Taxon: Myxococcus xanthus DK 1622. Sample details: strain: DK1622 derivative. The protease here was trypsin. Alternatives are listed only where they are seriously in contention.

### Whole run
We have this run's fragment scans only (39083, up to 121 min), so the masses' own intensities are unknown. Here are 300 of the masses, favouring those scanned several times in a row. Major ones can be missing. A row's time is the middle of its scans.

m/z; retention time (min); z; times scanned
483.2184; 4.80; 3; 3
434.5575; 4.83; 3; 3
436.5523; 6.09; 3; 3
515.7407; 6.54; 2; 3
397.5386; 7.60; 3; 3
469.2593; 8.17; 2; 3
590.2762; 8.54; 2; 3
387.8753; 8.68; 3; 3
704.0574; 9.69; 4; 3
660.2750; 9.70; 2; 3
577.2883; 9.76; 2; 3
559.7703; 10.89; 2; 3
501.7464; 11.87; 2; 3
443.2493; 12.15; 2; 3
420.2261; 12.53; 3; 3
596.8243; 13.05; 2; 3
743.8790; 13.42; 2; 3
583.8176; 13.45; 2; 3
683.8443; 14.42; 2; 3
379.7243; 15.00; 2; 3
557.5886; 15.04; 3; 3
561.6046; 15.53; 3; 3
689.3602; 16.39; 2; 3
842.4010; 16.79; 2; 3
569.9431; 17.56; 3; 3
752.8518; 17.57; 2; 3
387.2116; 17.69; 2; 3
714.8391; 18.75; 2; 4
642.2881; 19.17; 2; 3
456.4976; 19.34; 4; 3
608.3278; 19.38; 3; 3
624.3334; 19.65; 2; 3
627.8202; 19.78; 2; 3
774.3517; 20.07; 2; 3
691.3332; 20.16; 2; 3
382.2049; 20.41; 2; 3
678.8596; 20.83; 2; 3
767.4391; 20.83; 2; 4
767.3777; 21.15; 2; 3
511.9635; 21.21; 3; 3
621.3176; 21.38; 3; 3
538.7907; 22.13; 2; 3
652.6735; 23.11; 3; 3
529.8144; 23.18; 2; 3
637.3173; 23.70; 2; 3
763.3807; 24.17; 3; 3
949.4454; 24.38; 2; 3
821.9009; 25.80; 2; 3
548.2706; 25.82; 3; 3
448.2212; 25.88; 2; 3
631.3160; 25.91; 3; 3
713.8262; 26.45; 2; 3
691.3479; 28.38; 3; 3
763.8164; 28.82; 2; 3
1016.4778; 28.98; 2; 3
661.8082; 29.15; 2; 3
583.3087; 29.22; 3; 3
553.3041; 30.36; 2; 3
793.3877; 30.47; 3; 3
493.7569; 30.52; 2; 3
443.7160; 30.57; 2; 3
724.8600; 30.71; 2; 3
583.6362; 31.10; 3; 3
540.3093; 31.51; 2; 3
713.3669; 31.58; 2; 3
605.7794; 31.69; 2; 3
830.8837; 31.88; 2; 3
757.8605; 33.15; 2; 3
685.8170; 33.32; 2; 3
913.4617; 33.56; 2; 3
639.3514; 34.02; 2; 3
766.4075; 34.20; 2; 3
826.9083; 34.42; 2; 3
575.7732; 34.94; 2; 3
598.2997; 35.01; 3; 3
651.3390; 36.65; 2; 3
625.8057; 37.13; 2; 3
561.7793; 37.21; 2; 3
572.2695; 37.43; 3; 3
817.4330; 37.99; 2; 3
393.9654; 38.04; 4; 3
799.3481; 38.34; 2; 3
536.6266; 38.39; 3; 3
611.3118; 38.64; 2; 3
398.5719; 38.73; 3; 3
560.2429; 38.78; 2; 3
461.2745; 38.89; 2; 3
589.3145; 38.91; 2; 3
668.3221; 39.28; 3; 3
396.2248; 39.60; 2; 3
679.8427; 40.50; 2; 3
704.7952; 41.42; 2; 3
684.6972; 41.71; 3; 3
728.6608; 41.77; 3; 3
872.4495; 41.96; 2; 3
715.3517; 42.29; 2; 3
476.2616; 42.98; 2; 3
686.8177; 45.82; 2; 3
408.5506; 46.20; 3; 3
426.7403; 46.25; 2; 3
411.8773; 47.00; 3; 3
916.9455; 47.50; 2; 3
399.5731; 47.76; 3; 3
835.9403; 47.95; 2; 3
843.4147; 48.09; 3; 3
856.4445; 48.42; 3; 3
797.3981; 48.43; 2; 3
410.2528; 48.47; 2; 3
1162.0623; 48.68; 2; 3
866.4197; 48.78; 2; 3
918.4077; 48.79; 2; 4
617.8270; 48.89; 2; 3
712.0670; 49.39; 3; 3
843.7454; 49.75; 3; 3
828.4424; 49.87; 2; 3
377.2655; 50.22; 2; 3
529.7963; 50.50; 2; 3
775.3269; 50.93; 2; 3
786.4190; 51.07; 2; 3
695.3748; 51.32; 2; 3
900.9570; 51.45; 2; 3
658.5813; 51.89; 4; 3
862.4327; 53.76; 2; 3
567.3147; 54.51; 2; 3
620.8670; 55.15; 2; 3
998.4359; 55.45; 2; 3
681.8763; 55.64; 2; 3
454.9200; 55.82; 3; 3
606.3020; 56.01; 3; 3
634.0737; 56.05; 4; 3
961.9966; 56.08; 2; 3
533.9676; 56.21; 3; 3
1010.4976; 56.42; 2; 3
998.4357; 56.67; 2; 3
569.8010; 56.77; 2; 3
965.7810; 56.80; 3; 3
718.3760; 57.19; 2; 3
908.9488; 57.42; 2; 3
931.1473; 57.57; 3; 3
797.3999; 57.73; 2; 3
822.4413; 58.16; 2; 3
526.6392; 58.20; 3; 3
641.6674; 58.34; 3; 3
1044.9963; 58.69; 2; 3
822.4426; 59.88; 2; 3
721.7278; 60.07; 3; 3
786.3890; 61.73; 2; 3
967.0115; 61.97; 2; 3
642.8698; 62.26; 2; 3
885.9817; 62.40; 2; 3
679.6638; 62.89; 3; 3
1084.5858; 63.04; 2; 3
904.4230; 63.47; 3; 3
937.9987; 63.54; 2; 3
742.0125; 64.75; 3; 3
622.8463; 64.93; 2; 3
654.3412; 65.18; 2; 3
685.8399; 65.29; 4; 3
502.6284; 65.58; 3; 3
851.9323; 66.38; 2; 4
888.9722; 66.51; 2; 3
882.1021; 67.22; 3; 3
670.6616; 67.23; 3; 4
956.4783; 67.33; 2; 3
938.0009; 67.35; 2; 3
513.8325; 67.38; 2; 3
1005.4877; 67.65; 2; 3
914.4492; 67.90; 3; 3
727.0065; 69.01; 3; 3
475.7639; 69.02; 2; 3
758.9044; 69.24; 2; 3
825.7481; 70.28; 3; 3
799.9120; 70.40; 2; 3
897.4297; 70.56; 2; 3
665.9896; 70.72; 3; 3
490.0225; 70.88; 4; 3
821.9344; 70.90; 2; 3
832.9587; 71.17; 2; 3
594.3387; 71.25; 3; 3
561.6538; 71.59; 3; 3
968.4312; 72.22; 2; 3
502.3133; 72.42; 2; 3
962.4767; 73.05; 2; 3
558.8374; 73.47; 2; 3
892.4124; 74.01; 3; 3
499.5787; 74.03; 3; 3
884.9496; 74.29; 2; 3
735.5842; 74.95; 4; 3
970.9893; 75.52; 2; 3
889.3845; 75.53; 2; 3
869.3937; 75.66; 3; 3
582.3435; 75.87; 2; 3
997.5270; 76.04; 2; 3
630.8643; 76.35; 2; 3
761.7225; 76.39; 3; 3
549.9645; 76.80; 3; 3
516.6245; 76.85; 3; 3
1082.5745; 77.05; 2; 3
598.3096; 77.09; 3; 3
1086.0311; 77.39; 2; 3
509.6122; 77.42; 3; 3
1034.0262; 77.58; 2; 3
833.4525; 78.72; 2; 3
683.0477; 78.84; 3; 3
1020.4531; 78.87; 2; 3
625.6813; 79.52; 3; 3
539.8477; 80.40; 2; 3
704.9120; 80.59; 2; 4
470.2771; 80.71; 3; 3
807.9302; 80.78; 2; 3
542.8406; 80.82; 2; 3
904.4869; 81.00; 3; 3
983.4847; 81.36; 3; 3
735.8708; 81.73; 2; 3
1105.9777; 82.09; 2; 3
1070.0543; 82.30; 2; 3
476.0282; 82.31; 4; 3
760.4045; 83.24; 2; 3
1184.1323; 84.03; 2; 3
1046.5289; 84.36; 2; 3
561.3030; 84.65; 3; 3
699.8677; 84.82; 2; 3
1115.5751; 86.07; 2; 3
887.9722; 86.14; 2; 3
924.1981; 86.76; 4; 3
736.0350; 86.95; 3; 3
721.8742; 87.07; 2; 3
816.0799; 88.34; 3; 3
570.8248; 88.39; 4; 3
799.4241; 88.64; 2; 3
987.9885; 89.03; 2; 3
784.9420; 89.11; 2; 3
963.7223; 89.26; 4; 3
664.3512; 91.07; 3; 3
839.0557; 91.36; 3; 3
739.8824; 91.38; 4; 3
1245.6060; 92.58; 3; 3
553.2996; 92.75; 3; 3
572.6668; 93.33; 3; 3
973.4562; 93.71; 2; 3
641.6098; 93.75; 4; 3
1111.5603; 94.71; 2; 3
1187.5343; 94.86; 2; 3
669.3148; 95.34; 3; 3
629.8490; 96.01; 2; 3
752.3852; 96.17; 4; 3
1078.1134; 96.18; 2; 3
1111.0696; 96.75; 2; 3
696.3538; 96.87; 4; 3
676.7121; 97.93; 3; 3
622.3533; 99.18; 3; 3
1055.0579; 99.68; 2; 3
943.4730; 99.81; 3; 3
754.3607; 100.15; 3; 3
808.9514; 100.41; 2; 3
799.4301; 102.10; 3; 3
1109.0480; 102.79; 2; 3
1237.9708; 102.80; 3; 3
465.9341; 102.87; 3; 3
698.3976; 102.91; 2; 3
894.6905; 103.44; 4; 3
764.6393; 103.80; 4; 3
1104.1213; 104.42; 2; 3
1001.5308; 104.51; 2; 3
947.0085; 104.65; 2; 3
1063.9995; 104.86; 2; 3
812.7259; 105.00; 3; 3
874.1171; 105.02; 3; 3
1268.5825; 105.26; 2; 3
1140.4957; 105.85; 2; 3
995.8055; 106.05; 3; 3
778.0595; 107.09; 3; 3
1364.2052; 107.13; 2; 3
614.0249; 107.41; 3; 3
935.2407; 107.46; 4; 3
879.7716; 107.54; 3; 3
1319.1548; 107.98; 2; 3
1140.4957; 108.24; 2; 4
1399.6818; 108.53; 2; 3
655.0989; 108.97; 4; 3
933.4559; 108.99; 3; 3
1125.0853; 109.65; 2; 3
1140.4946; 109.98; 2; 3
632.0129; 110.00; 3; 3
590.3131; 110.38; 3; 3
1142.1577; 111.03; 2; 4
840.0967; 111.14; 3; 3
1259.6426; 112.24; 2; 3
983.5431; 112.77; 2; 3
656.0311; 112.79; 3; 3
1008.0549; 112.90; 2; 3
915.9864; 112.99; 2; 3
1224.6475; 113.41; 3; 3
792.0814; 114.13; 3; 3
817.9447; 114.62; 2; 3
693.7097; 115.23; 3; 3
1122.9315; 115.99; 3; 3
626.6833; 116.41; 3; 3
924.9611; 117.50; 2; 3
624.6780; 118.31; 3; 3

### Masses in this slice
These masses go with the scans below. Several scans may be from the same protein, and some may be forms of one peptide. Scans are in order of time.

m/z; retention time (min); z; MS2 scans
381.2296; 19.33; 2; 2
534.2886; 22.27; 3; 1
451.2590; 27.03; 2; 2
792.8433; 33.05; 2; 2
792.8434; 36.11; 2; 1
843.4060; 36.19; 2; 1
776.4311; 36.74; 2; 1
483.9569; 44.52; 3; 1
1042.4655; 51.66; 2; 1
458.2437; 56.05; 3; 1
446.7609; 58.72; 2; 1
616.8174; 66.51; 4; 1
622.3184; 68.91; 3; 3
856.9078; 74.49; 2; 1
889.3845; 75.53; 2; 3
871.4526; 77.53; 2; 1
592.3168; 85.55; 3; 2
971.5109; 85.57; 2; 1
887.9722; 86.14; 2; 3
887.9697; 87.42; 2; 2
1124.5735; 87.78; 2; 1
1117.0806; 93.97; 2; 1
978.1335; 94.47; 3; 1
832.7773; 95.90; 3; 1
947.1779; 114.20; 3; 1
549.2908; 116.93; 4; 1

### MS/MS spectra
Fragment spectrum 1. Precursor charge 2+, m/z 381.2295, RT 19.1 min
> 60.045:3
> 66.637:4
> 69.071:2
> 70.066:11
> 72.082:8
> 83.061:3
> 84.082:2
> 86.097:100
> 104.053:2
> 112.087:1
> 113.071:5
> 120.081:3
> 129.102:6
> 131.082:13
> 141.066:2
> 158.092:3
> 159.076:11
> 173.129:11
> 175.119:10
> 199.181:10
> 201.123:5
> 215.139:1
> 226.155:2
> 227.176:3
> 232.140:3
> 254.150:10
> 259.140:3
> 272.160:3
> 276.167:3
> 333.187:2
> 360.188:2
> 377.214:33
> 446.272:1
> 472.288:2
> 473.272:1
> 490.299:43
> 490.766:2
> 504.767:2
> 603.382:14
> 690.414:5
Fragment ions: 175.119 -> y1, 276.167 -> y2, 377.214 -> y3, 490.299 -> y4, 603.382 -> y5, 690.414 -> y6, 159.076 -> b2, 272.160 -> b3, 158.092 -> y1-NH3, 259.140 -> y2-NH3, 360.188 -> y3-NH3, 472.288 -> y4-H2O, 473.272 -> y4-NH3, 141.066 -> b2-H2O, 254.150 -> b3-H2O, 131.082 -> a2, 173.129 -> int. SI-CO, 199.181 -> int. II-CO, 201.123 -> int. SI, 215.139 -> int. IT, 227.176 -> int. II, 60.045 -> Imm-S, 86.097 -> Imm-L/I, 112.087 -> Imm-R-NH3
ID: ASIITTR
Confidence in the match: 99%
Lower-ranked matches: none

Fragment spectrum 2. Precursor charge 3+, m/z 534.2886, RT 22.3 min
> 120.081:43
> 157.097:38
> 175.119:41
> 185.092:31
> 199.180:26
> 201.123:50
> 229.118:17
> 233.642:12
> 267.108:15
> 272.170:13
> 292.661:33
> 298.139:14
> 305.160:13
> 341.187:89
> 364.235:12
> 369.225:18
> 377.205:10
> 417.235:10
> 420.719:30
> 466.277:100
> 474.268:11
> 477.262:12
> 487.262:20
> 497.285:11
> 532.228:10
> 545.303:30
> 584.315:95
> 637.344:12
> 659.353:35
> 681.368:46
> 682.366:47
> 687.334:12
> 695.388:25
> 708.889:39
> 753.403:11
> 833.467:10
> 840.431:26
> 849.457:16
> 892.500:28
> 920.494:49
Fragment ions: 175.119 -> y1, 487.262 -> y5, 584.315 -> y6, 292.661 -> y6(2+), 681.368 -> y7, 659.353 -> y14(2+), 708.889 -> y15(2+), 185.092 -> b2, 497.285 -> b5, 849.457 -> b9, 920.494 -> b10, 157.097 -> a2, 892.500 -> a10
ID: SPVGRPPSAAPPGPSAR
Confidence in the match: 99%
Lower-ranked matches: none

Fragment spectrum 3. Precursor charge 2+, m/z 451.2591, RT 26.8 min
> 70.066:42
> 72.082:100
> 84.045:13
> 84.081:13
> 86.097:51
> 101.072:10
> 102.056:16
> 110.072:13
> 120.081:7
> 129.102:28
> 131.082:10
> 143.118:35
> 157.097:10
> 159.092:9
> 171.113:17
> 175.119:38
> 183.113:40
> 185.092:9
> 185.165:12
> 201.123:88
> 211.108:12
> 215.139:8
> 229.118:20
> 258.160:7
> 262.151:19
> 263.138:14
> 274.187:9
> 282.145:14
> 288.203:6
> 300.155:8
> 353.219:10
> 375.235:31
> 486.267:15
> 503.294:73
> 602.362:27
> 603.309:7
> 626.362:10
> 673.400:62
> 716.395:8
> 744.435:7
Fragment ions: 175.119 -> y1, 262.151 -> y2, 375.235 -> y3, 503.294 -> y4, 602.362 -> y5, 673.400 -> y6, 229.118 -> b2, 300.155 -> b3, 486.267 -> y4-NH3, 211.108 -> b2-H2O, 282.145 -> b3-H2O, 102.056 -> a1, 201.123 -> a2, 143.118 -> int. VA-CO, 171.113 -> int. VA, 72.082 -> Imm-V, 84.045 -> Imm-E-H2O, 86.097 -> Imm-L/I, 101.072 -> Imm-Q
ID: EVAVQLSR
Confidence in the match: 99%
Lower-ranked matches: none

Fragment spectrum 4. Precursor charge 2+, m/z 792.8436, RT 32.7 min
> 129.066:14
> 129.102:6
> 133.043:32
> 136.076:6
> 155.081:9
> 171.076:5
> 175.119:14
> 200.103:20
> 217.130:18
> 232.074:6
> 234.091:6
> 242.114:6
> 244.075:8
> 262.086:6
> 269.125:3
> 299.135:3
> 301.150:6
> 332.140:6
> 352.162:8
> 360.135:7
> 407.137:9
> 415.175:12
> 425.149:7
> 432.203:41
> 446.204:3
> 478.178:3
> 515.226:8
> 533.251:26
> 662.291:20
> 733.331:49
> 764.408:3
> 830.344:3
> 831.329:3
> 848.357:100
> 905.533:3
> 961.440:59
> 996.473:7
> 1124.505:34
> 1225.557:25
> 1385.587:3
Fragment ions: 175.119 -> y1, 432.203 -> y3, 533.251 -> y4, 662.291 -> y5, 733.331 -> y6, 848.357 -> y7, 961.440 -> y8, 1124.505 -> y9, 1225.557 -> y10, 1385.587 -> y11, 129.066 -> b2, 200.103 -> b3, 360.135 -> b4, 415.175 -> y3-NH3, 830.344 -> y7-H2O, 831.329 -> y7-NH3, 332.140 -> a4, 232.074 -> int. AC[Carbamidomethyl], 234.091 -> int. C[Carbamidomethyl]T-CO, 244.075 -> int. C[Carbamidomethyl]T-H2O, 262.086 -> int. C[Carbamidomethyl]T, 407.137 -> int. C[Carbamidomethyl]TY-H2O, 425.149 -> int. C[Carbamidomethyl]TY, 133.043 -> Imm-C(cam), 136.076 -> Imm-Y
ID: GAAC[Carbamidomethyl]TYLN[Deamidated]AETPC[Carbamidomethyl]R
Confidence in the match: 99%
Lower-ranked matches: none

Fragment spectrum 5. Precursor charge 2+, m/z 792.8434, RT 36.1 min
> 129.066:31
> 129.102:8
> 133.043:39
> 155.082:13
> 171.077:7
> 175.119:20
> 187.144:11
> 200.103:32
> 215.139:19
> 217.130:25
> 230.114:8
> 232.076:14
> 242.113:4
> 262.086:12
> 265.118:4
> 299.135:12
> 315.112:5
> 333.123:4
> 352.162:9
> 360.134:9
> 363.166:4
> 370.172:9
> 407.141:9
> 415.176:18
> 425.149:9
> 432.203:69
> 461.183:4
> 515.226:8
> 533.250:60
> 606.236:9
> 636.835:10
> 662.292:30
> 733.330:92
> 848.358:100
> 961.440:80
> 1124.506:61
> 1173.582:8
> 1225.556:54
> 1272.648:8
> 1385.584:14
Same precursor as scan 4, but 3 min later. Recurring here: that scan's y4, y5, y6, y7, y8, y9, y10 and y11.
Fragment ions: 175.119 -> y1, 432.203 -> y3, 533.250 -> y4, 662.292 -> y5, 733.330 -> y6, 848.358 -> y7, 961.440 -> y8, 1124.506 -> y9, 1225.556 -> y10, 1385.584 -> y11, 129.066 -> b2, 200.103 -> b3, 360.134 -> b4, 461.183 -> b5, 415.176 -> y3-NH3, 606.236 -> b6-H2O, 232.076 -> int. AC[Carbamidomethyl], 262.086 -> int. C[Carbamidomethyl]T, 265.118 -> int. TY, 315.112 -> int. AC[Carbamidomethyl]T-H2O, 333.123 -> int. AC[Carbamidomethyl]T, 407.141 -> int. C[Carbamidomethyl]TY-H2O, 425.149 -> int. C[Carbamidomethyl]TY, 133.043 -> Imm-C(cam)
ID: GAAC[Carbamidomethyl]TYLN[Deamidated]AETPC[Carbamidomethyl]R
Confidence in the match: 99%
Lower-ranked matches: none

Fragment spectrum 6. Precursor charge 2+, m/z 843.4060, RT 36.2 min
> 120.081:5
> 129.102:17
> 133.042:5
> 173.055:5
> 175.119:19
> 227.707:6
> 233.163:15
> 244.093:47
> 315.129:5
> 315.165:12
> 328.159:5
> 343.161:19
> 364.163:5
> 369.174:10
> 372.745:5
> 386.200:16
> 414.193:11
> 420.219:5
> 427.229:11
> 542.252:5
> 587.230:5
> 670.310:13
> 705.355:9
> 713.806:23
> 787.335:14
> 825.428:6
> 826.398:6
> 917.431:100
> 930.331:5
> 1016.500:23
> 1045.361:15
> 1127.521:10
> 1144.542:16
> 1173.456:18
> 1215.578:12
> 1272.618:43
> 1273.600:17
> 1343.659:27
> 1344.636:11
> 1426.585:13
Fragment ions: 175.119 -> y1, 420.219 -> y4, 705.355 -> y7, 917.431 -> y9, 1016.500 -> y10, 1144.542 -> y11, 1215.578 -> y12, 1272.618 -> y13, 1343.659 -> y14, 173.055 -> b2, 244.093 -> b3, 343.161 -> b4, 414.193 -> b5, 542.252 -> b7, 670.310 -> b8, 1127.521 -> y11-NH3, 315.165 -> a4, 386.200 -> a5, 328.159 -> int. AGAQ
ID: DGAVAGAQVPDEGVSASR
Confidence in the match: 99%
Lower-ranked matches: none

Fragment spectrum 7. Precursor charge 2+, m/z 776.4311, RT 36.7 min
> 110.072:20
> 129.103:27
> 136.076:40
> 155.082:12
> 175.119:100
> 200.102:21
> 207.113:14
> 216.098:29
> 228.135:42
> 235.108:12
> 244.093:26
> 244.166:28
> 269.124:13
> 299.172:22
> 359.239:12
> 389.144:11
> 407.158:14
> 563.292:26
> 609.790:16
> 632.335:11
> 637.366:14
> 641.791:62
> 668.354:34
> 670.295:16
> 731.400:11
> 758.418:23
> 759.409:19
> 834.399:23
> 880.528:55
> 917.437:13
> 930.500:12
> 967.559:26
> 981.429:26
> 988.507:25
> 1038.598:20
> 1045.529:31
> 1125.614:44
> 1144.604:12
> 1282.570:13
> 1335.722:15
Fragment ions: 244.166 -> y2, 880.528 -> y9, 967.559 -> y10, 1038.598 -> y11, 228.135 -> b3, 299.172 -> b4, 129.103 -> y1-H2O
ID: AGVAQSASPGVLAAQPK
Confidence in the match: 90%
Lower-ranked matches: none

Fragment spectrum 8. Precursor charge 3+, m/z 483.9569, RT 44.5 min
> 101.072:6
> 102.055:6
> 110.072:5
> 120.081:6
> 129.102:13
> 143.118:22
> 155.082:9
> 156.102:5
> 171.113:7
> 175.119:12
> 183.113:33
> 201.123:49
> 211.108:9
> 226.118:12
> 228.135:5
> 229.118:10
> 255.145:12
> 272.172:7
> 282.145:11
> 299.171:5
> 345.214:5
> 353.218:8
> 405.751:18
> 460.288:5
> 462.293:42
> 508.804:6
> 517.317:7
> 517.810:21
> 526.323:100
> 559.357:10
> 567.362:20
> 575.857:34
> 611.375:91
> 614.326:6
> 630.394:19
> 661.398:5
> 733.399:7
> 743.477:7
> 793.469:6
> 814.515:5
Fragment ions: 175.119 -> y1, 272.172 -> y2, 567.362 -> y5, 405.751 -> y7(2+), 462.293 -> y8(2+), 526.323 -> y9(2+), 575.857 -> y10(2+), 611.375 -> y11(2+), 229.118 -> b2, 255.145 -> y2-NH3, 793.469 -> y7-NH3, 517.317 -> y9-H2O(2+), 517.810 -> y9-NH3(2+), 211.108 -> b2-H2O, 282.145 -> b3-H2O, 102.055 -> a1, 201.123 -> a2, 143.118 -> int. VA-CO, 171.113 -> int. VA, 228.135 -> int. VQ, 299.171 -> int. AVQ, 101.072 -> Imm-Q
ID: EVAVQLSRPVVPR
Confidence in the match: 99%
Lower-ranked matches: none

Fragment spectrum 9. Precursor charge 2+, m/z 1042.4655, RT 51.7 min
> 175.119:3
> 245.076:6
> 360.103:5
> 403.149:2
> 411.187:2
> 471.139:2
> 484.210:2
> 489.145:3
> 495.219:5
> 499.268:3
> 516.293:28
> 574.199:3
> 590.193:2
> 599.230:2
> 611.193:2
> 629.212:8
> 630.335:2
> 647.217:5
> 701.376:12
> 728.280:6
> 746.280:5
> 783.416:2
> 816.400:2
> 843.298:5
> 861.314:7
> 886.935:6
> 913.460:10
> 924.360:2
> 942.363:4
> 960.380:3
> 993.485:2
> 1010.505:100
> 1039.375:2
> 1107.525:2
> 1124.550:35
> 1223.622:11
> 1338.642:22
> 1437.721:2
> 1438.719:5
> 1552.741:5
Fragment ions: 175.119 -> y1, 516.293 -> y4, 630.335 -> y5, 701.376 -> y6, 816.400 -> y7, 913.460 -> y8, 1010.505 -> y9, 1124.550 -> y10, 1223.622 -> y11, 1338.642 -> y12, 1437.721 -> y13, 1552.741 -> y14, 403.149 -> b4, 647.217 -> b6, 746.280 -> b7, 861.314 -> b8, 960.380 -> b9, 499.268 -> y4-NH3, 993.485 -> y9-NH3, 1107.525 -> y10-NH3, 629.212 -> b6-H2O, 728.280 -> b7-H2O, 843.298 -> b8-H2O, 942.363 -> b9-H2O, 245.076 -> int. ED, 360.103 -> int. DED, 489.145 -> int. EDED, 495.219 -> int. PPDAN
ID: GTEDEDVDVNPPDANPPFR
Confidence in the match: 99%
Lower-ranked matches: none

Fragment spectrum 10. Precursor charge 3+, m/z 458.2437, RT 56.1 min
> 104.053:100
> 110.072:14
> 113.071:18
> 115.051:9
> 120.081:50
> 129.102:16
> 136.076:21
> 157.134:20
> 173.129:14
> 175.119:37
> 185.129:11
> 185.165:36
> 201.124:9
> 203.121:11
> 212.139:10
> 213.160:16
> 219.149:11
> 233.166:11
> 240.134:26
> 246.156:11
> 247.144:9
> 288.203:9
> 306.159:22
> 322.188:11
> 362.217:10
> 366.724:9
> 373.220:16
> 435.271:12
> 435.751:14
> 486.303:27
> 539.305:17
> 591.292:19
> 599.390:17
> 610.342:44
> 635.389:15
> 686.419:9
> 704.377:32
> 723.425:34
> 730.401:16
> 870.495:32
Fragment ions: 175.119 -> y1, 288.203 -> y2, 539.305 -> y4, 610.342 -> y5, 723.425 -> y6, 362.217 -> y6(2+), 870.495 -> y7, 435.751 -> y7(2+), 115.051 -> b2, 591.292 -> b12-NH3(2+), 157.134 -> int. LA-CO, 173.129 -> int. TV-CO, 185.129 -> int. LA, 201.124 -> int. TV, 219.149 -> int. VF-CO, 247.144 -> int. VF, 104.053 -> Imm-M, 110.072 -> Imm-H, 120.081 -> Imm-F
ID: GGMGTVFLANHLR
Confidence in the match: 99%
Lower-ranked matches: none

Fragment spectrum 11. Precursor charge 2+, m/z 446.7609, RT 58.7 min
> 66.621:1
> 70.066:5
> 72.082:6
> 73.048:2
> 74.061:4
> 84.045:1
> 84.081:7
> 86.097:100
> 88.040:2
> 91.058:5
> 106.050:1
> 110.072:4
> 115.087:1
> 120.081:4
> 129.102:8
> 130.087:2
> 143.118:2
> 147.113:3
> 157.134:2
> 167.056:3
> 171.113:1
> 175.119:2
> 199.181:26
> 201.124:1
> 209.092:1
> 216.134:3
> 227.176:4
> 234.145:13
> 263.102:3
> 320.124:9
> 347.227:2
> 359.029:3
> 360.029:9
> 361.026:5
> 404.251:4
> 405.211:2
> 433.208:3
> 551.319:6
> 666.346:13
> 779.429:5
Fragment ions: 147.113 -> y1, 234.145 -> y2, 347.227 -> y3, 404.251 -> y4, 551.319 -> y5, 666.346 -> y6, 779.429 -> y7, 227.176 -> b2, 129.102 -> y1-H2O, 130.087 -> y1-NH3, 216.134 -> y2-H2O, 199.181 -> a2, 143.118 -> int. GI-CO, 171.113 -> int. GI, 201.124 -> int. IS, 263.102 -> int. DF, 320.124 -> int. DFG, 405.211 -> int. FGIS, 433.208 -> int. LDFG, 84.081 -> Imm-K-NH3, 86.097 -> Imm-L/I, 88.040 -> Imm-D, 120.081 -> Imm-F
ID: LLDFGISK
Confidence in the match: 99%
Lower-ranked matches: none

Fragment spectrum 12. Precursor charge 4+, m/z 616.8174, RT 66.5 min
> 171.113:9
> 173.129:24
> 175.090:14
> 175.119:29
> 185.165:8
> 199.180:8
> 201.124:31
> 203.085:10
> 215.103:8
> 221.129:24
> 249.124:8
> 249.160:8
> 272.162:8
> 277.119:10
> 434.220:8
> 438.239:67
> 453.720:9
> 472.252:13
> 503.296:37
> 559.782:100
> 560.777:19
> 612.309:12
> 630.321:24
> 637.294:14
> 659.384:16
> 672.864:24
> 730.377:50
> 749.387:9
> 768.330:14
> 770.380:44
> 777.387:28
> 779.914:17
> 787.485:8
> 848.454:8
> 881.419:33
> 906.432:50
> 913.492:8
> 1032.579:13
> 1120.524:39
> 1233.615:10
Fragment ions: 175.119 -> y1, 503.296 -> y5, 438.239 -> y8(2+), 559.782 -> y11(2+), 672.864 -> y13(2+), 730.377 -> y14(2+), 779.914 -> y15(2+), 612.309 -> y17(3+), 472.252 -> b4, 630.321 -> b6, 777.387 -> b7, 906.432 -> b8, 453.720 -> b8(2+), 1120.524 -> b10, 1233.615 -> b11, 171.113 -> int. LG, 173.129 -> int. SI-CO, 201.124 -> int. SI, 215.103 -> int. VD, 221.129 -> int. TF-CO, 249.124 -> int. TF, 272.162 -> int. SIA, 277.119 -> int. FE
ID: TRVDGTFEVDLLGADTRN[Deamidated]GSIAR
Confidence in the match: 98%
Lower-ranked matches: none

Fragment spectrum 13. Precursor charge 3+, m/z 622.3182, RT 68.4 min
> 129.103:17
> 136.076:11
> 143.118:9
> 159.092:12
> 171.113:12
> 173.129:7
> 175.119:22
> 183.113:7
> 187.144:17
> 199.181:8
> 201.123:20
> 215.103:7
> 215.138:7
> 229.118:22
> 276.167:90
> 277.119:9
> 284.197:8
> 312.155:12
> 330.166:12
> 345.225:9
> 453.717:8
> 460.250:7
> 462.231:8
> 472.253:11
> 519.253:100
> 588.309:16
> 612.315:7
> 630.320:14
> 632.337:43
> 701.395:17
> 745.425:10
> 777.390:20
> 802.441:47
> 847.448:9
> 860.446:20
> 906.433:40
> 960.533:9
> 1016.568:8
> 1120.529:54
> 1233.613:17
Compared with scan 12, this peptide measures about 599.31 Da lighter. Shared peaks include that scan's b4, b6, b7, b8, b8(2+), b10, b11 and y1.
Fragment ions: 175.119 -> y1, 276.167 -> y2, 462.231 -> y4, 519.253 -> y5, 632.337 -> y6, 745.425 -> y7, 860.446 -> y8, 472.253 -> b4, 630.320 -> b6, 777.390 -> b7, 906.433 -> b8, 453.717 -> b8(2+), 1120.529 -> b10, 1233.613 -> b11, 612.315 -> b6-H2O, 143.118 -> int. LG-CO, 171.113 -> int. LG, 201.123 -> int. EV-CO, 215.103 -> int. VD, 229.118 -> int. EV, 277.119 -> int. FE, 284.197 -> int. LLG
ID: TRVDGTFEVDLLGADTR
Confidence in the match: 99%
Lower-ranked matches: none

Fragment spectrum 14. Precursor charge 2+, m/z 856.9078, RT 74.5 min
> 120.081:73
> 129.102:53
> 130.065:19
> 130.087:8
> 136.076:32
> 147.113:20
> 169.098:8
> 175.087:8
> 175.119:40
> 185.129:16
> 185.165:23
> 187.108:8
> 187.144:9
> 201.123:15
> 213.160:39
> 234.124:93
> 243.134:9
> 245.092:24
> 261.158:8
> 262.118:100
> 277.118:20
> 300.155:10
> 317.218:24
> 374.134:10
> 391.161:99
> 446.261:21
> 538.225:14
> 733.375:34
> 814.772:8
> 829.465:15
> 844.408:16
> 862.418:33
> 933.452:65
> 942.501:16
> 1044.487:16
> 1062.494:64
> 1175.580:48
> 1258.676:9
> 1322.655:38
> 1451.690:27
Fragment ions: 147.113 -> y1, 317.218 -> y3, 446.261 -> y4, 733.375 -> y7, 862.418 -> y8, 933.452 -> y9, 1062.494 -> y10, 1175.580 -> y11, 1322.655 -> y12, 1451.690 -> y13, 262.118 -> b2, 391.161 -> b3, 538.225 -> b4, 129.102 -> y1-H2O, 130.087 -> y1-NH3, 844.408 -> y8-H2O, 1044.487 -> y10-H2O, 245.092 -> b2-NH3, 374.134 -> b3-NH3, 234.124 -> a2, 243.134 -> int. LE, 261.158 -> int. FL, 277.118 -> int. FE, 300.155 -> int. EGL, 120.081 -> Imm-F
ID: NFEFLEAESAEEGLK
Confidence in the match: 99%
Lower-ranked matches: none

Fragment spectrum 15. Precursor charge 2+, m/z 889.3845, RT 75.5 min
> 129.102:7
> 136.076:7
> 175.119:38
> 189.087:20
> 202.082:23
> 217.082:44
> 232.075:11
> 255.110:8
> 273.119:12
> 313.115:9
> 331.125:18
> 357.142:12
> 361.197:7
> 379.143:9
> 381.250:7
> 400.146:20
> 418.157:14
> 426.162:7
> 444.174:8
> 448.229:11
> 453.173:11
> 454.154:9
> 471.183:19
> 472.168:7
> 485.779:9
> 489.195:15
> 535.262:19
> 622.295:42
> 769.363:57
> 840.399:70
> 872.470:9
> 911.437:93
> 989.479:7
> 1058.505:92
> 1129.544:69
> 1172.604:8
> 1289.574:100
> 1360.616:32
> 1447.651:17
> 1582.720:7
Fragment ions: 175.119 -> y1, 361.197 -> y2, 448.229 -> y3, 535.262 -> y4, 622.295 -> y5, 769.363 -> y6, 840.399 -> y7, 911.437 -> y8, 1058.505 -> y9, 1129.544 -> y10, 1289.574 -> y11, 1360.616 -> y12, 1447.651 -> y13, 217.082 -> b2, 331.125 -> b3, 418.157 -> b4, 489.195 -> b5, 313.115 -> b3-H2O, 400.146 -> b4-H2O, 471.183 -> b5-H2O, 472.168 -> b5-NH3, 189.087 -> a2, 202.082 -> int. NS, 232.075 -> int. AC[Carbamidomethyl], 255.110 -> int. NSA-H2O, 273.119 -> int. NSA, 379.143 -> int. C[Carbamidomethyl]AF
ID: SENSAC[Carbamidomethyl]AFAAFSSSWR
Confidence in the match: 99%
Lower-ranked matches: none

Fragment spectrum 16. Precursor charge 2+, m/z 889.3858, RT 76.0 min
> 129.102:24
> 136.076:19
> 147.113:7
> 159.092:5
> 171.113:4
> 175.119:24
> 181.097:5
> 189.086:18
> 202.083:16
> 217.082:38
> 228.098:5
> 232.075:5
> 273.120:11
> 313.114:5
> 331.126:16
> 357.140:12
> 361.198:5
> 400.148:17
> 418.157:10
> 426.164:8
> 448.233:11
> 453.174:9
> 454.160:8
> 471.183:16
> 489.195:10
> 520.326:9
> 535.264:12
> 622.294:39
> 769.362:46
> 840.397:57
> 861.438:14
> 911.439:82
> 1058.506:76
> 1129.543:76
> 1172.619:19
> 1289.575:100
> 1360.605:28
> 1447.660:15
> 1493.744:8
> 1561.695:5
The same precursor as scan 15. Recurring here: that scan's y5, y6, y7, y8, y9, y10, y11 and y12.
Fragment ions: 175.119 -> y1, 361.198 -> y2, 448.233 -> y3, 535.264 -> y4, 622.294 -> y5, 769.362 -> y6, 840.397 -> y7, 911.439 -> y8, 1058.506 -> y9, 1129.543 -> y10, 1289.575 -> y11, 1360.605 -> y12, 1561.695 -> y14, 217.082 -> b2, 331.126 -> b3, 418.157 -> b4, 489.195 -> b5, 313.114 -> b3-H2O, 400.148 -> b4-H2O, 471.183 -> b5-H2O, 189.086 -> a2, 202.083 -> int. NS, 232.075 -> int. AC[Carbamidomethyl], 273.120 -> int. NSA, 159.092 -> Imm-W
ID: SENSAC[Carbamidomethyl]AFAAFSSSWR
Confidence in the match: 99%
Lower-ranked matches: none

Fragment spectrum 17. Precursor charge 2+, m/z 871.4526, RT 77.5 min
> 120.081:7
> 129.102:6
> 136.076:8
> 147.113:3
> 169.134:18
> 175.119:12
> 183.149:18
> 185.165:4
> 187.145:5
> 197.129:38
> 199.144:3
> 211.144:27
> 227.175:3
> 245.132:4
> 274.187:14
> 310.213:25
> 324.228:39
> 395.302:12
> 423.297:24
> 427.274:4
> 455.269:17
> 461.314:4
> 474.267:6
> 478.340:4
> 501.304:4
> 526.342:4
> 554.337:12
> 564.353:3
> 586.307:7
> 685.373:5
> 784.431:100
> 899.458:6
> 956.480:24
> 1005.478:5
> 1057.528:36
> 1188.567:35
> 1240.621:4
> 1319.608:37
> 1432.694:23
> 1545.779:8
Fragment ions: 175.119 -> y1, 274.187 -> y2, 474.267 -> y4, 784.431 -> y7, 899.458 -> y8, 956.480 -> y9, 1057.528 -> y10, 1188.567 -> y11, 1319.608 -> y12, 1432.694 -> y13, 1545.779 -> y14, 197.129 -> b2, 310.213 -> b3, 423.297 -> b4, 554.337 -> b5, 685.373 -> b6, 169.134 -> a2, 395.302 -> a4, 526.342 -> a5, 183.149 -> int. PI-CO, 211.144 -> int. PI, 227.175 -> int. IL, 245.132 -> int. LM, 324.228 -> int. PIL, 455.269 -> int. PILM, 586.307 -> int. PILMM
ID: VPILMMTGDPNVAEVR
Confidence in the match: 99%
Lower-ranked matches: none

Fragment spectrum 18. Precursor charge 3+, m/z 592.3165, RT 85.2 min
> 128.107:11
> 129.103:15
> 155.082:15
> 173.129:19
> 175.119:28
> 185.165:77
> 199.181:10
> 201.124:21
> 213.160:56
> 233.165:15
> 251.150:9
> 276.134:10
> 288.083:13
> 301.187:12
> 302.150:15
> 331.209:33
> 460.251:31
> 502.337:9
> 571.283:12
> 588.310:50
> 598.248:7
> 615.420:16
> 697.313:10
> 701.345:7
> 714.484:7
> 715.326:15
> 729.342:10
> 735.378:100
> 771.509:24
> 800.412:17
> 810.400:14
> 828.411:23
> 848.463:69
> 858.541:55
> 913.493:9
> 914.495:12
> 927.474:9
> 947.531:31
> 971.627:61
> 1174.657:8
Fragment ions: 175.119 -> y1, 331.209 -> y3, 460.251 -> y4, 588.310 -> y5, 735.378 -> y6, 848.463 -> y7, 947.531 -> y8, 1174.657 -> y11, 201.124 -> b2, 715.326 -> b8, 828.411 -> b9, 927.474 -> b10, 571.283 -> y5-NH3, 697.313 -> b8-H2O, 810.400 -> b9-H2O, 173.129 -> a2, 800.412 -> a9, 185.165 -> int. IV-CO, 213.160 -> int. IV, 276.134 -> int. FQ, 288.083 -> int. N[Deamidated]GD
ID: VTN[Deamidated]GDLGGIVLFQEGVR
Confidence in the match: 90%
Lower-ranked matches: none

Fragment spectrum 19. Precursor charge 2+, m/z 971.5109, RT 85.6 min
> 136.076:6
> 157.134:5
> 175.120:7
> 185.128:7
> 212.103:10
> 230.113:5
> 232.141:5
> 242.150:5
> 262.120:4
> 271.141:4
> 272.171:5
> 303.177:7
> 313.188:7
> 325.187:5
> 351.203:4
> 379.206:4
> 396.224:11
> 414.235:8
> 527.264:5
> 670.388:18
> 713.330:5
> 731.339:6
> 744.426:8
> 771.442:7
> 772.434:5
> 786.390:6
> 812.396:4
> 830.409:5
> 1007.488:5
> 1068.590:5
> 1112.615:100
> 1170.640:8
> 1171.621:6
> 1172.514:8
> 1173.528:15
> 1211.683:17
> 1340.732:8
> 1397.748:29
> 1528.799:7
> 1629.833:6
Fragment ions: 175.120 -> y1, 272.171 -> y2, 670.388 -> y6, 771.442 -> y7, 1112.615 -> y10, 1211.683 -> y11, 1340.732 -> y12, 1397.748 -> y13, 1528.799 -> y14, 1629.833 -> y15, 185.128 -> b2, 313.188 -> b3, 414.235 -> b4, 731.339 -> b7, 830.409 -> b8, 396.224 -> b4-H2O, 527.264 -> b5-H2O, 713.330 -> b7-H2O, 812.396 -> b8-H2O, 157.134 -> a2, 212.103 -> int. QT-H2O, 230.113 -> int. QT, 242.150 -> int. LQ
ID: ALQTMGEVPMLTPLSTPR
Confidence in the match: 99%
Lower-ranked matches: none

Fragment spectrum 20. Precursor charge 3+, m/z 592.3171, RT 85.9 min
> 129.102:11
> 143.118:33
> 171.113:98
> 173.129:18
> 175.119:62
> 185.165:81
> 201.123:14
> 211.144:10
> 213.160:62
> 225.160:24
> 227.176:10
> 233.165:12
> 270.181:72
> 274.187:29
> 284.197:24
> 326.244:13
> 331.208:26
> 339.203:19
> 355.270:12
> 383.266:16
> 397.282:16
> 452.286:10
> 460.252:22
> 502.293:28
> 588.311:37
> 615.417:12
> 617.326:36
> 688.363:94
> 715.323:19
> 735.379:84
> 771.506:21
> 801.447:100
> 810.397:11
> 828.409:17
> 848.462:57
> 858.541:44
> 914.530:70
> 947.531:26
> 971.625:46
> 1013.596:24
Same precursor as scan 18. The peaks in common include scan 18's b9, y1, y3, y4, y5, y6, y7 and y8.
Fragment ions: 175.119 -> y1, 274.187 -> y2, 331.208 -> y3, 460.252 -> y4, 588.311 -> y5, 735.379 -> y6, 848.462 -> y7, 947.531 -> y8, 201.123 -> b2, 715.323 -> b8, 828.409 -> b9, 810.397 -> b9-H2O, 173.129 -> a2, 270.181 -> int. GIV, 326.244 -> int. IVL, 383.266 -> int. GIVL
ID: VTN[Deamidated]GDLGGIVLFQEGVR
Confidence in the match: 90%
Lower-ranked matches: none

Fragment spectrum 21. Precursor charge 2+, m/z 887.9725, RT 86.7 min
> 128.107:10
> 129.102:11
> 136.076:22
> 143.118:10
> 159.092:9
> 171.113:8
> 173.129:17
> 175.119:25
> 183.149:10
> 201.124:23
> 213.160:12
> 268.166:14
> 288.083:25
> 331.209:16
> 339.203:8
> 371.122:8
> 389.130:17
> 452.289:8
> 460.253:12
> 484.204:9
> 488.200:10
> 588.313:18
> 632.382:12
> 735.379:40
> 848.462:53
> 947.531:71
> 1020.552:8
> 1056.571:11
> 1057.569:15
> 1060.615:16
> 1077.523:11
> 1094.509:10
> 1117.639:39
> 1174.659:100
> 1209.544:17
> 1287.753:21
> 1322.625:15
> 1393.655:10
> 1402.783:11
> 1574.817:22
The same neutral mass as scan 20, at another charge. Recurring here: that scan's b2, y1, y3, y4, y5, y6, y7 and y8.
Fragment ions: 175.119 -> y1, 331.209 -> y3, 460.253 -> y4, 588.313 -> y5, 735.379 -> y6, 848.462 -> y7, 947.531 -> y8, 1060.615 -> y9, 1117.639 -> y10, 1174.659 -> y11, 1287.753 -> y12, 1402.783 -> y13, 1574.817 -> y15, 201.124 -> b2, 488.200 -> b5, 173.129 -> a2, 143.118 -> int. LG-CO, 171.113 -> int. LG, 213.160 -> int. IV, 288.083 -> int. N[Deamidated]GD, 389.130 -> int. TN[Deamidated]GD
ID: VTN[Deamidated]GDLGGIVLFQEGVR
Confidence in the match: 98%
Lower-ranked matches: none

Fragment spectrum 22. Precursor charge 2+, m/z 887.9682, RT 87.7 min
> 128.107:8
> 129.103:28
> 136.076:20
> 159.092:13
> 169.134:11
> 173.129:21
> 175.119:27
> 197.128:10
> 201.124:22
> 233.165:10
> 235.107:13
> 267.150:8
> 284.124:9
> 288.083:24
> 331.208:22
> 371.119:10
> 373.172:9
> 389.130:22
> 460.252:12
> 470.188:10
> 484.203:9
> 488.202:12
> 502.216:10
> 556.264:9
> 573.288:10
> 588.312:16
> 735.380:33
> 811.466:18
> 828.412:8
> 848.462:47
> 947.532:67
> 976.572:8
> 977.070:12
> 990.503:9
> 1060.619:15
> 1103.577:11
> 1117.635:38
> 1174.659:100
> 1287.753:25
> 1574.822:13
Same neutral mass as scan 18, in a different charge state, but 2 min later. The peaks in common include scan 18's y1, y3, y4, y5, y6, y7, y8 and y11.
Fragment ions: 175.119 -> y1, 331.208 -> y3, 460.252 -> y4, 588.312 -> y5, 735.380 -> y6, 848.462 -> y7, 947.532 -> y8, 1060.619 -> y9, 1117.635 -> y10, 1174.659 -> y11, 1287.753 -> y12, 1574.822 -> y15, 201.124 -> b2, 373.172 -> b4, 488.202 -> b5, 828.412 -> b9, 470.188 -> b5-H2O, 173.129 -> a2, 288.083 -> int. N[Deamidated]GD, 389.130 -> int. TN[Deamidated]GD
ID: VTN[Deamidated]GDLGGIVLFQEGVR
Confidence in the match: 98%
Lower-ranked matches: none

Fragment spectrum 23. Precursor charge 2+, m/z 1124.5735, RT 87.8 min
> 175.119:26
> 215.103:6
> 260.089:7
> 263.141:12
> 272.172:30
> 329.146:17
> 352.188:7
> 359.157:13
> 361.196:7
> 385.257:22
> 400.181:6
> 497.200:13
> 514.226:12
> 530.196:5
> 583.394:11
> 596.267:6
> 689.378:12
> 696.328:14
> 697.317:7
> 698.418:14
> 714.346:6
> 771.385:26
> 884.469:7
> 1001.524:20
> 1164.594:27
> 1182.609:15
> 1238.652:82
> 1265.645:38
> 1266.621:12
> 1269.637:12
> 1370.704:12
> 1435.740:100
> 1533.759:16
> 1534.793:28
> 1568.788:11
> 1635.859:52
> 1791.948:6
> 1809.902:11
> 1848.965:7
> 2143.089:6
Fragment ions: 175.119 -> y1, 272.172 -> y2, 385.257 -> y3, 583.394 -> y5, 698.418 -> y6, 1001.524 -> y9, 1164.594 -> y10, 1265.645 -> y11, 1435.740 -> y13, 1534.793 -> y14, 1635.859 -> y15, 1791.948 -> y17, 1848.965 -> y18, 215.103 -> b2, 329.146 -> b3, 400.181 -> b4, 514.226 -> b6, 714.346 -> b8, 497.200 -> b6-NH3, 596.267 -> b7-NH3, 696.328 -> b8-H2O, 697.317 -> b8-NH3
ID: DVNAGGVTVGLTYTSDDVVLPR
Confidence in the match: 99%
Lower-ranked matches: none

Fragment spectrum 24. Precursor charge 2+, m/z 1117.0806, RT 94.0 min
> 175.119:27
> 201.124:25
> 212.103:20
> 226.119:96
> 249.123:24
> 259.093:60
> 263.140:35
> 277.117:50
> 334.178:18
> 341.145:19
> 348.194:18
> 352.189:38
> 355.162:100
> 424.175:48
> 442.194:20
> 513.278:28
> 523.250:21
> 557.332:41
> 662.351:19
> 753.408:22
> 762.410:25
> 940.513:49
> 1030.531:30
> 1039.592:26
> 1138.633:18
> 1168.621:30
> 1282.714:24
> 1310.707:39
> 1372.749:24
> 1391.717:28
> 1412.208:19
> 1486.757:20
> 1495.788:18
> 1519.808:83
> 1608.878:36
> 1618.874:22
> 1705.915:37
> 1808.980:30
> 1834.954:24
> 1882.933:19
Fragment ions: 424.175 -> y3, 1519.808 -> y14, 1618.874 -> y15, 1705.915 -> y16, 1834.954 -> y17, 1030.531 -> y19(2+), 1310.707 -> b13, 1495.788 -> b15, 1608.878 -> b16, 1808.980 -> b18, 259.093 -> y2-H2O, 1282.714 -> a13, 348.194 -> int. SLF, 355.162 -> int. PQE, 442.194 -> int. PQES
ID: ATPQESVGALRSLGQLSLFEE at M+1
Confidence in the match: 90%
Lower-ranked matches: none

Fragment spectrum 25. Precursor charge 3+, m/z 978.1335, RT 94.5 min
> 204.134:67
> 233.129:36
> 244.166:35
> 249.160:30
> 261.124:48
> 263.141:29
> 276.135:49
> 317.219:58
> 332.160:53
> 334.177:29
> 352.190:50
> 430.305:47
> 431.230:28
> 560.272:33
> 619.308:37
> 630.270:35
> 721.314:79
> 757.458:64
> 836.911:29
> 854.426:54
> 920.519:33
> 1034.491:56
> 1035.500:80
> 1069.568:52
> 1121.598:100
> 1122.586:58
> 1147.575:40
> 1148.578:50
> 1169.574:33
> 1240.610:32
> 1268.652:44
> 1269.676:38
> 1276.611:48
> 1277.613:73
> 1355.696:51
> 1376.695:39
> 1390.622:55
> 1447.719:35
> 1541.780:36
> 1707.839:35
Fragment ions: -
ID: no confident match

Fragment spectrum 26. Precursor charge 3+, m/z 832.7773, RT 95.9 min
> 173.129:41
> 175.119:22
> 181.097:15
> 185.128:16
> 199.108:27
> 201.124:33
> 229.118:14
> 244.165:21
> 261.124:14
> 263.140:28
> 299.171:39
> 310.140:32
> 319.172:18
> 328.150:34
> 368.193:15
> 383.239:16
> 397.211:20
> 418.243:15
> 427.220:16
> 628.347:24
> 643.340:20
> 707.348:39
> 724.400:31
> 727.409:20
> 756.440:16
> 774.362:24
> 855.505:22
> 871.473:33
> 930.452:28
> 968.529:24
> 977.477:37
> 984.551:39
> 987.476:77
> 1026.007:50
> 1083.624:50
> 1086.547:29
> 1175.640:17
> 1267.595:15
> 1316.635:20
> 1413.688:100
Fragment ions: 383.239 -> y3, 774.362 -> y6, 930.452 -> y8, 987.476 -> y9, 1086.547 -> y10, 1316.635 -> y12, 1413.688 -> y13, 707.348 -> y13(2+), 229.118 -> b2, 724.400 -> b7, 871.473 -> b8, 984.551 -> b9, 1083.624 -> b10, 201.124 -> a2, 181.097 -> int. PT-H2O, 199.108 -> int. PT, 310.140 -> int. PTE-H2O, 328.150 -> int. PTE, 368.193 -> int. PGNV, 427.220 -> int. VPTE, 628.347 -> int. PGNVFL
ID: DLKPGNVFLVPTEVGGVMMEHVK
Confidence in the match: 90%
Lower-ranked matches: none

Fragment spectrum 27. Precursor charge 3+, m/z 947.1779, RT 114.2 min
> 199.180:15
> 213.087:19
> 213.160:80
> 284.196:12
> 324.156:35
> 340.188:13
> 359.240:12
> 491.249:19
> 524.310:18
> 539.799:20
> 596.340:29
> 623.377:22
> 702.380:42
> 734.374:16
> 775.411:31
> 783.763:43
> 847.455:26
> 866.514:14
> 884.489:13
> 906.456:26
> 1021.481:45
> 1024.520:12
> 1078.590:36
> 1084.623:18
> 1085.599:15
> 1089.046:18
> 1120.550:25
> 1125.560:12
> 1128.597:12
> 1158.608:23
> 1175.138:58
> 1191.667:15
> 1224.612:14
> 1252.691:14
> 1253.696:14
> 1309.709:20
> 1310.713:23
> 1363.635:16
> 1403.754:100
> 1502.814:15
Fragment ions: 866.514 -> y8, 1078.590 -> y10, 539.799 -> y10(2+), 1191.667 -> y11, 596.340 -> y11(2+), 1403.754 -> y13, 702.380 -> y13(2+), 1502.814 -> y14, 1175.138 -> y22(2+), 213.160 -> b2, 491.249 -> b4, 1224.612 -> b11, 213.087 -> int. DP, 284.196 -> int. ALV, 324.156 -> int. PPE, 340.188 -> int. EPL, 524.310 -> int. PLEAL, 623.377 -> int. PLEALV
ID: IVYDPPEPLEALVPDLPDHVIAAVEK
Confidence in the match: 90%
Lower-ranked matches: none
Probable co-eluting peptide: LIQAQSTAAMLTTFNEVDMGEVMALR, charge 3, m/z 947.47; its peaks: 359.240 -> y3, 775.411 -> y7, 884.489 -> b9, 906.456 -> y8, 1021.481 -> y9, 1120.550 -> y10, 1363.635 -> y12

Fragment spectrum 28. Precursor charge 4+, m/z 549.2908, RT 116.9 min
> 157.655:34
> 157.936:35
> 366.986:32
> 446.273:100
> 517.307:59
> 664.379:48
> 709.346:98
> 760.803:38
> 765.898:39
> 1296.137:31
Fragment ions: 446.273 -> y4, 517.307 -> y5, 664.379 -> y6, 709.346 -> b12(2+), 765.898 -> b13(2+)
ID: RPEDRFPDVASFIFALTGR
Confidence in the match: 60%
Lower-ranked matches: none

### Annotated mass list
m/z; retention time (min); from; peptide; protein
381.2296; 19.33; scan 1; ASIITTR; Lipoprotein (Q1D1M5)
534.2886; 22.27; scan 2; SPVGRPPSAAPPGPSAR; Serine/threonine protein kinase (Q1DDZ1)
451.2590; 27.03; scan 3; EVAVQLSR; Lipoprotein (Q1D1M5)
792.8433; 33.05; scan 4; GAAC[Carbamidomethyl]TYLN[Deamidated]AETPC[Carbamidomethyl]R; Lipoprotein (Q1D1M5)
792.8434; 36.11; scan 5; GAAC[Carbamidomethyl]TYLN[Deamidated]AETPC[Carbamidomethyl]R; Lipoprotein (Q1D1M5)
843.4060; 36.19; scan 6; DGAVAGAQVPDEGVSASR; Serine/threonine protein kinase (Q1DDZ1)
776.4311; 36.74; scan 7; AGVAQSASPGVLAAQPK; Serine/threonine protein kinase (Q1DDZ1)
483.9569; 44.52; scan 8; EVAVQLSRPVVPR; Lipoprotein (Q1D1M5)
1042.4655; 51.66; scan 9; GTEDEDVDVNPPDANPPFR; Serine/threonine protein kinase (Q1DDZ1)
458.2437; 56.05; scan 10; GGMGTVFLANHLR; Serine/threonine protein kinase (Q1DDZ1)
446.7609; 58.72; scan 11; LLDFGISK; Serine/threonine protein kinase (Q1DDZ1)
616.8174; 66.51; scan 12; TRVDGTFEVDLLGADTRN[Deamidated]GSIAR; Lipoprotein (Q1D1M5)
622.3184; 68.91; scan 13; TRVDGTFEVDLLGADTR; Lipoprotein (Q1D1M5)
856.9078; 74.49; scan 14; NFEFLEAESAEEGLK; Response regulator (Q1CZJ2)
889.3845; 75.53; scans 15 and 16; SENSAC[Carbamidomethyl]AFAAFSSSWR; Lipoprotein (Q1D1M5)
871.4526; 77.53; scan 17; VPILMMTGDPNVAEVR; Response regulator (Q1CZJ2)
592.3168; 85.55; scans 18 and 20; VTN[Deamidated]GDLGGIVLFQEGVR; Lipoprotein (Q1D1M5)
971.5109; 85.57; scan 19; ALQTMGEVPMLTPLSTPR; Serine/threonine protein kinase (Q1DDZ1)
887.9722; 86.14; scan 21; VTN[Deamidated]GDLGGIVLFQEGVR; Lipoprotein (Q1D1M5)
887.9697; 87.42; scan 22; VTN[Deamidated]GDLGGIVLFQEGVR; Lipoprotein (Q1D1M5)
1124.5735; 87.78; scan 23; DVNAGGVTVGLTYTSDDVVLPR; Lipoprotein (Q1D1M5)
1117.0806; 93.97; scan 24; ATPQESVGALRSLGQLSLFEE at M+1; Lipoprotein (Q1D1M5)
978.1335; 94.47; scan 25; no label; -
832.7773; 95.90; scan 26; DLKPGNVFLVPTEVGGVMMEHVK; Serine/threonine protein kinase (Q1DDZ1)
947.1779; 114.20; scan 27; IVYDPPEPLEALVPDLPDHVIAAVEK; Serine/threonine protein kinase (Q1DDZ1)
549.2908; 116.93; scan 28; RPEDRFPDVASFIFALTGR (uncertain); Serine/threonine protein kinase (Q1DDZ1), if the peptide is right

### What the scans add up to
- Scans 1, 3, 4, 5, 8, 12, 13, 15, 16, 18, 20, 21, 22, 23 and 24: 10 peptides of Lipoprotein (MXAN_5297, Q1D1M5). These scans cover residues 40-55, 59-81, 183-211, 220-263 and 323-343 of its 343 residues.
- Scans 2, 6, 7, 9, 10, 11, 19, 26 and 27: 9 peptides of Serine/threonine protein kinase (MXAN_0871, Q1DDZ1). These scans cover residues 28-40, 143-173, 242-267, 291-308, 330-348, 402-418, 424-441 and 520-536 of its 580 residues. Scan 28 may belong here too.
- Scans 14 and 17: 2 peptides of Response regulator (MXAN_6046, Q1CZJ2). These scans cover residues 56-70 and 109-124 of its 158 residues.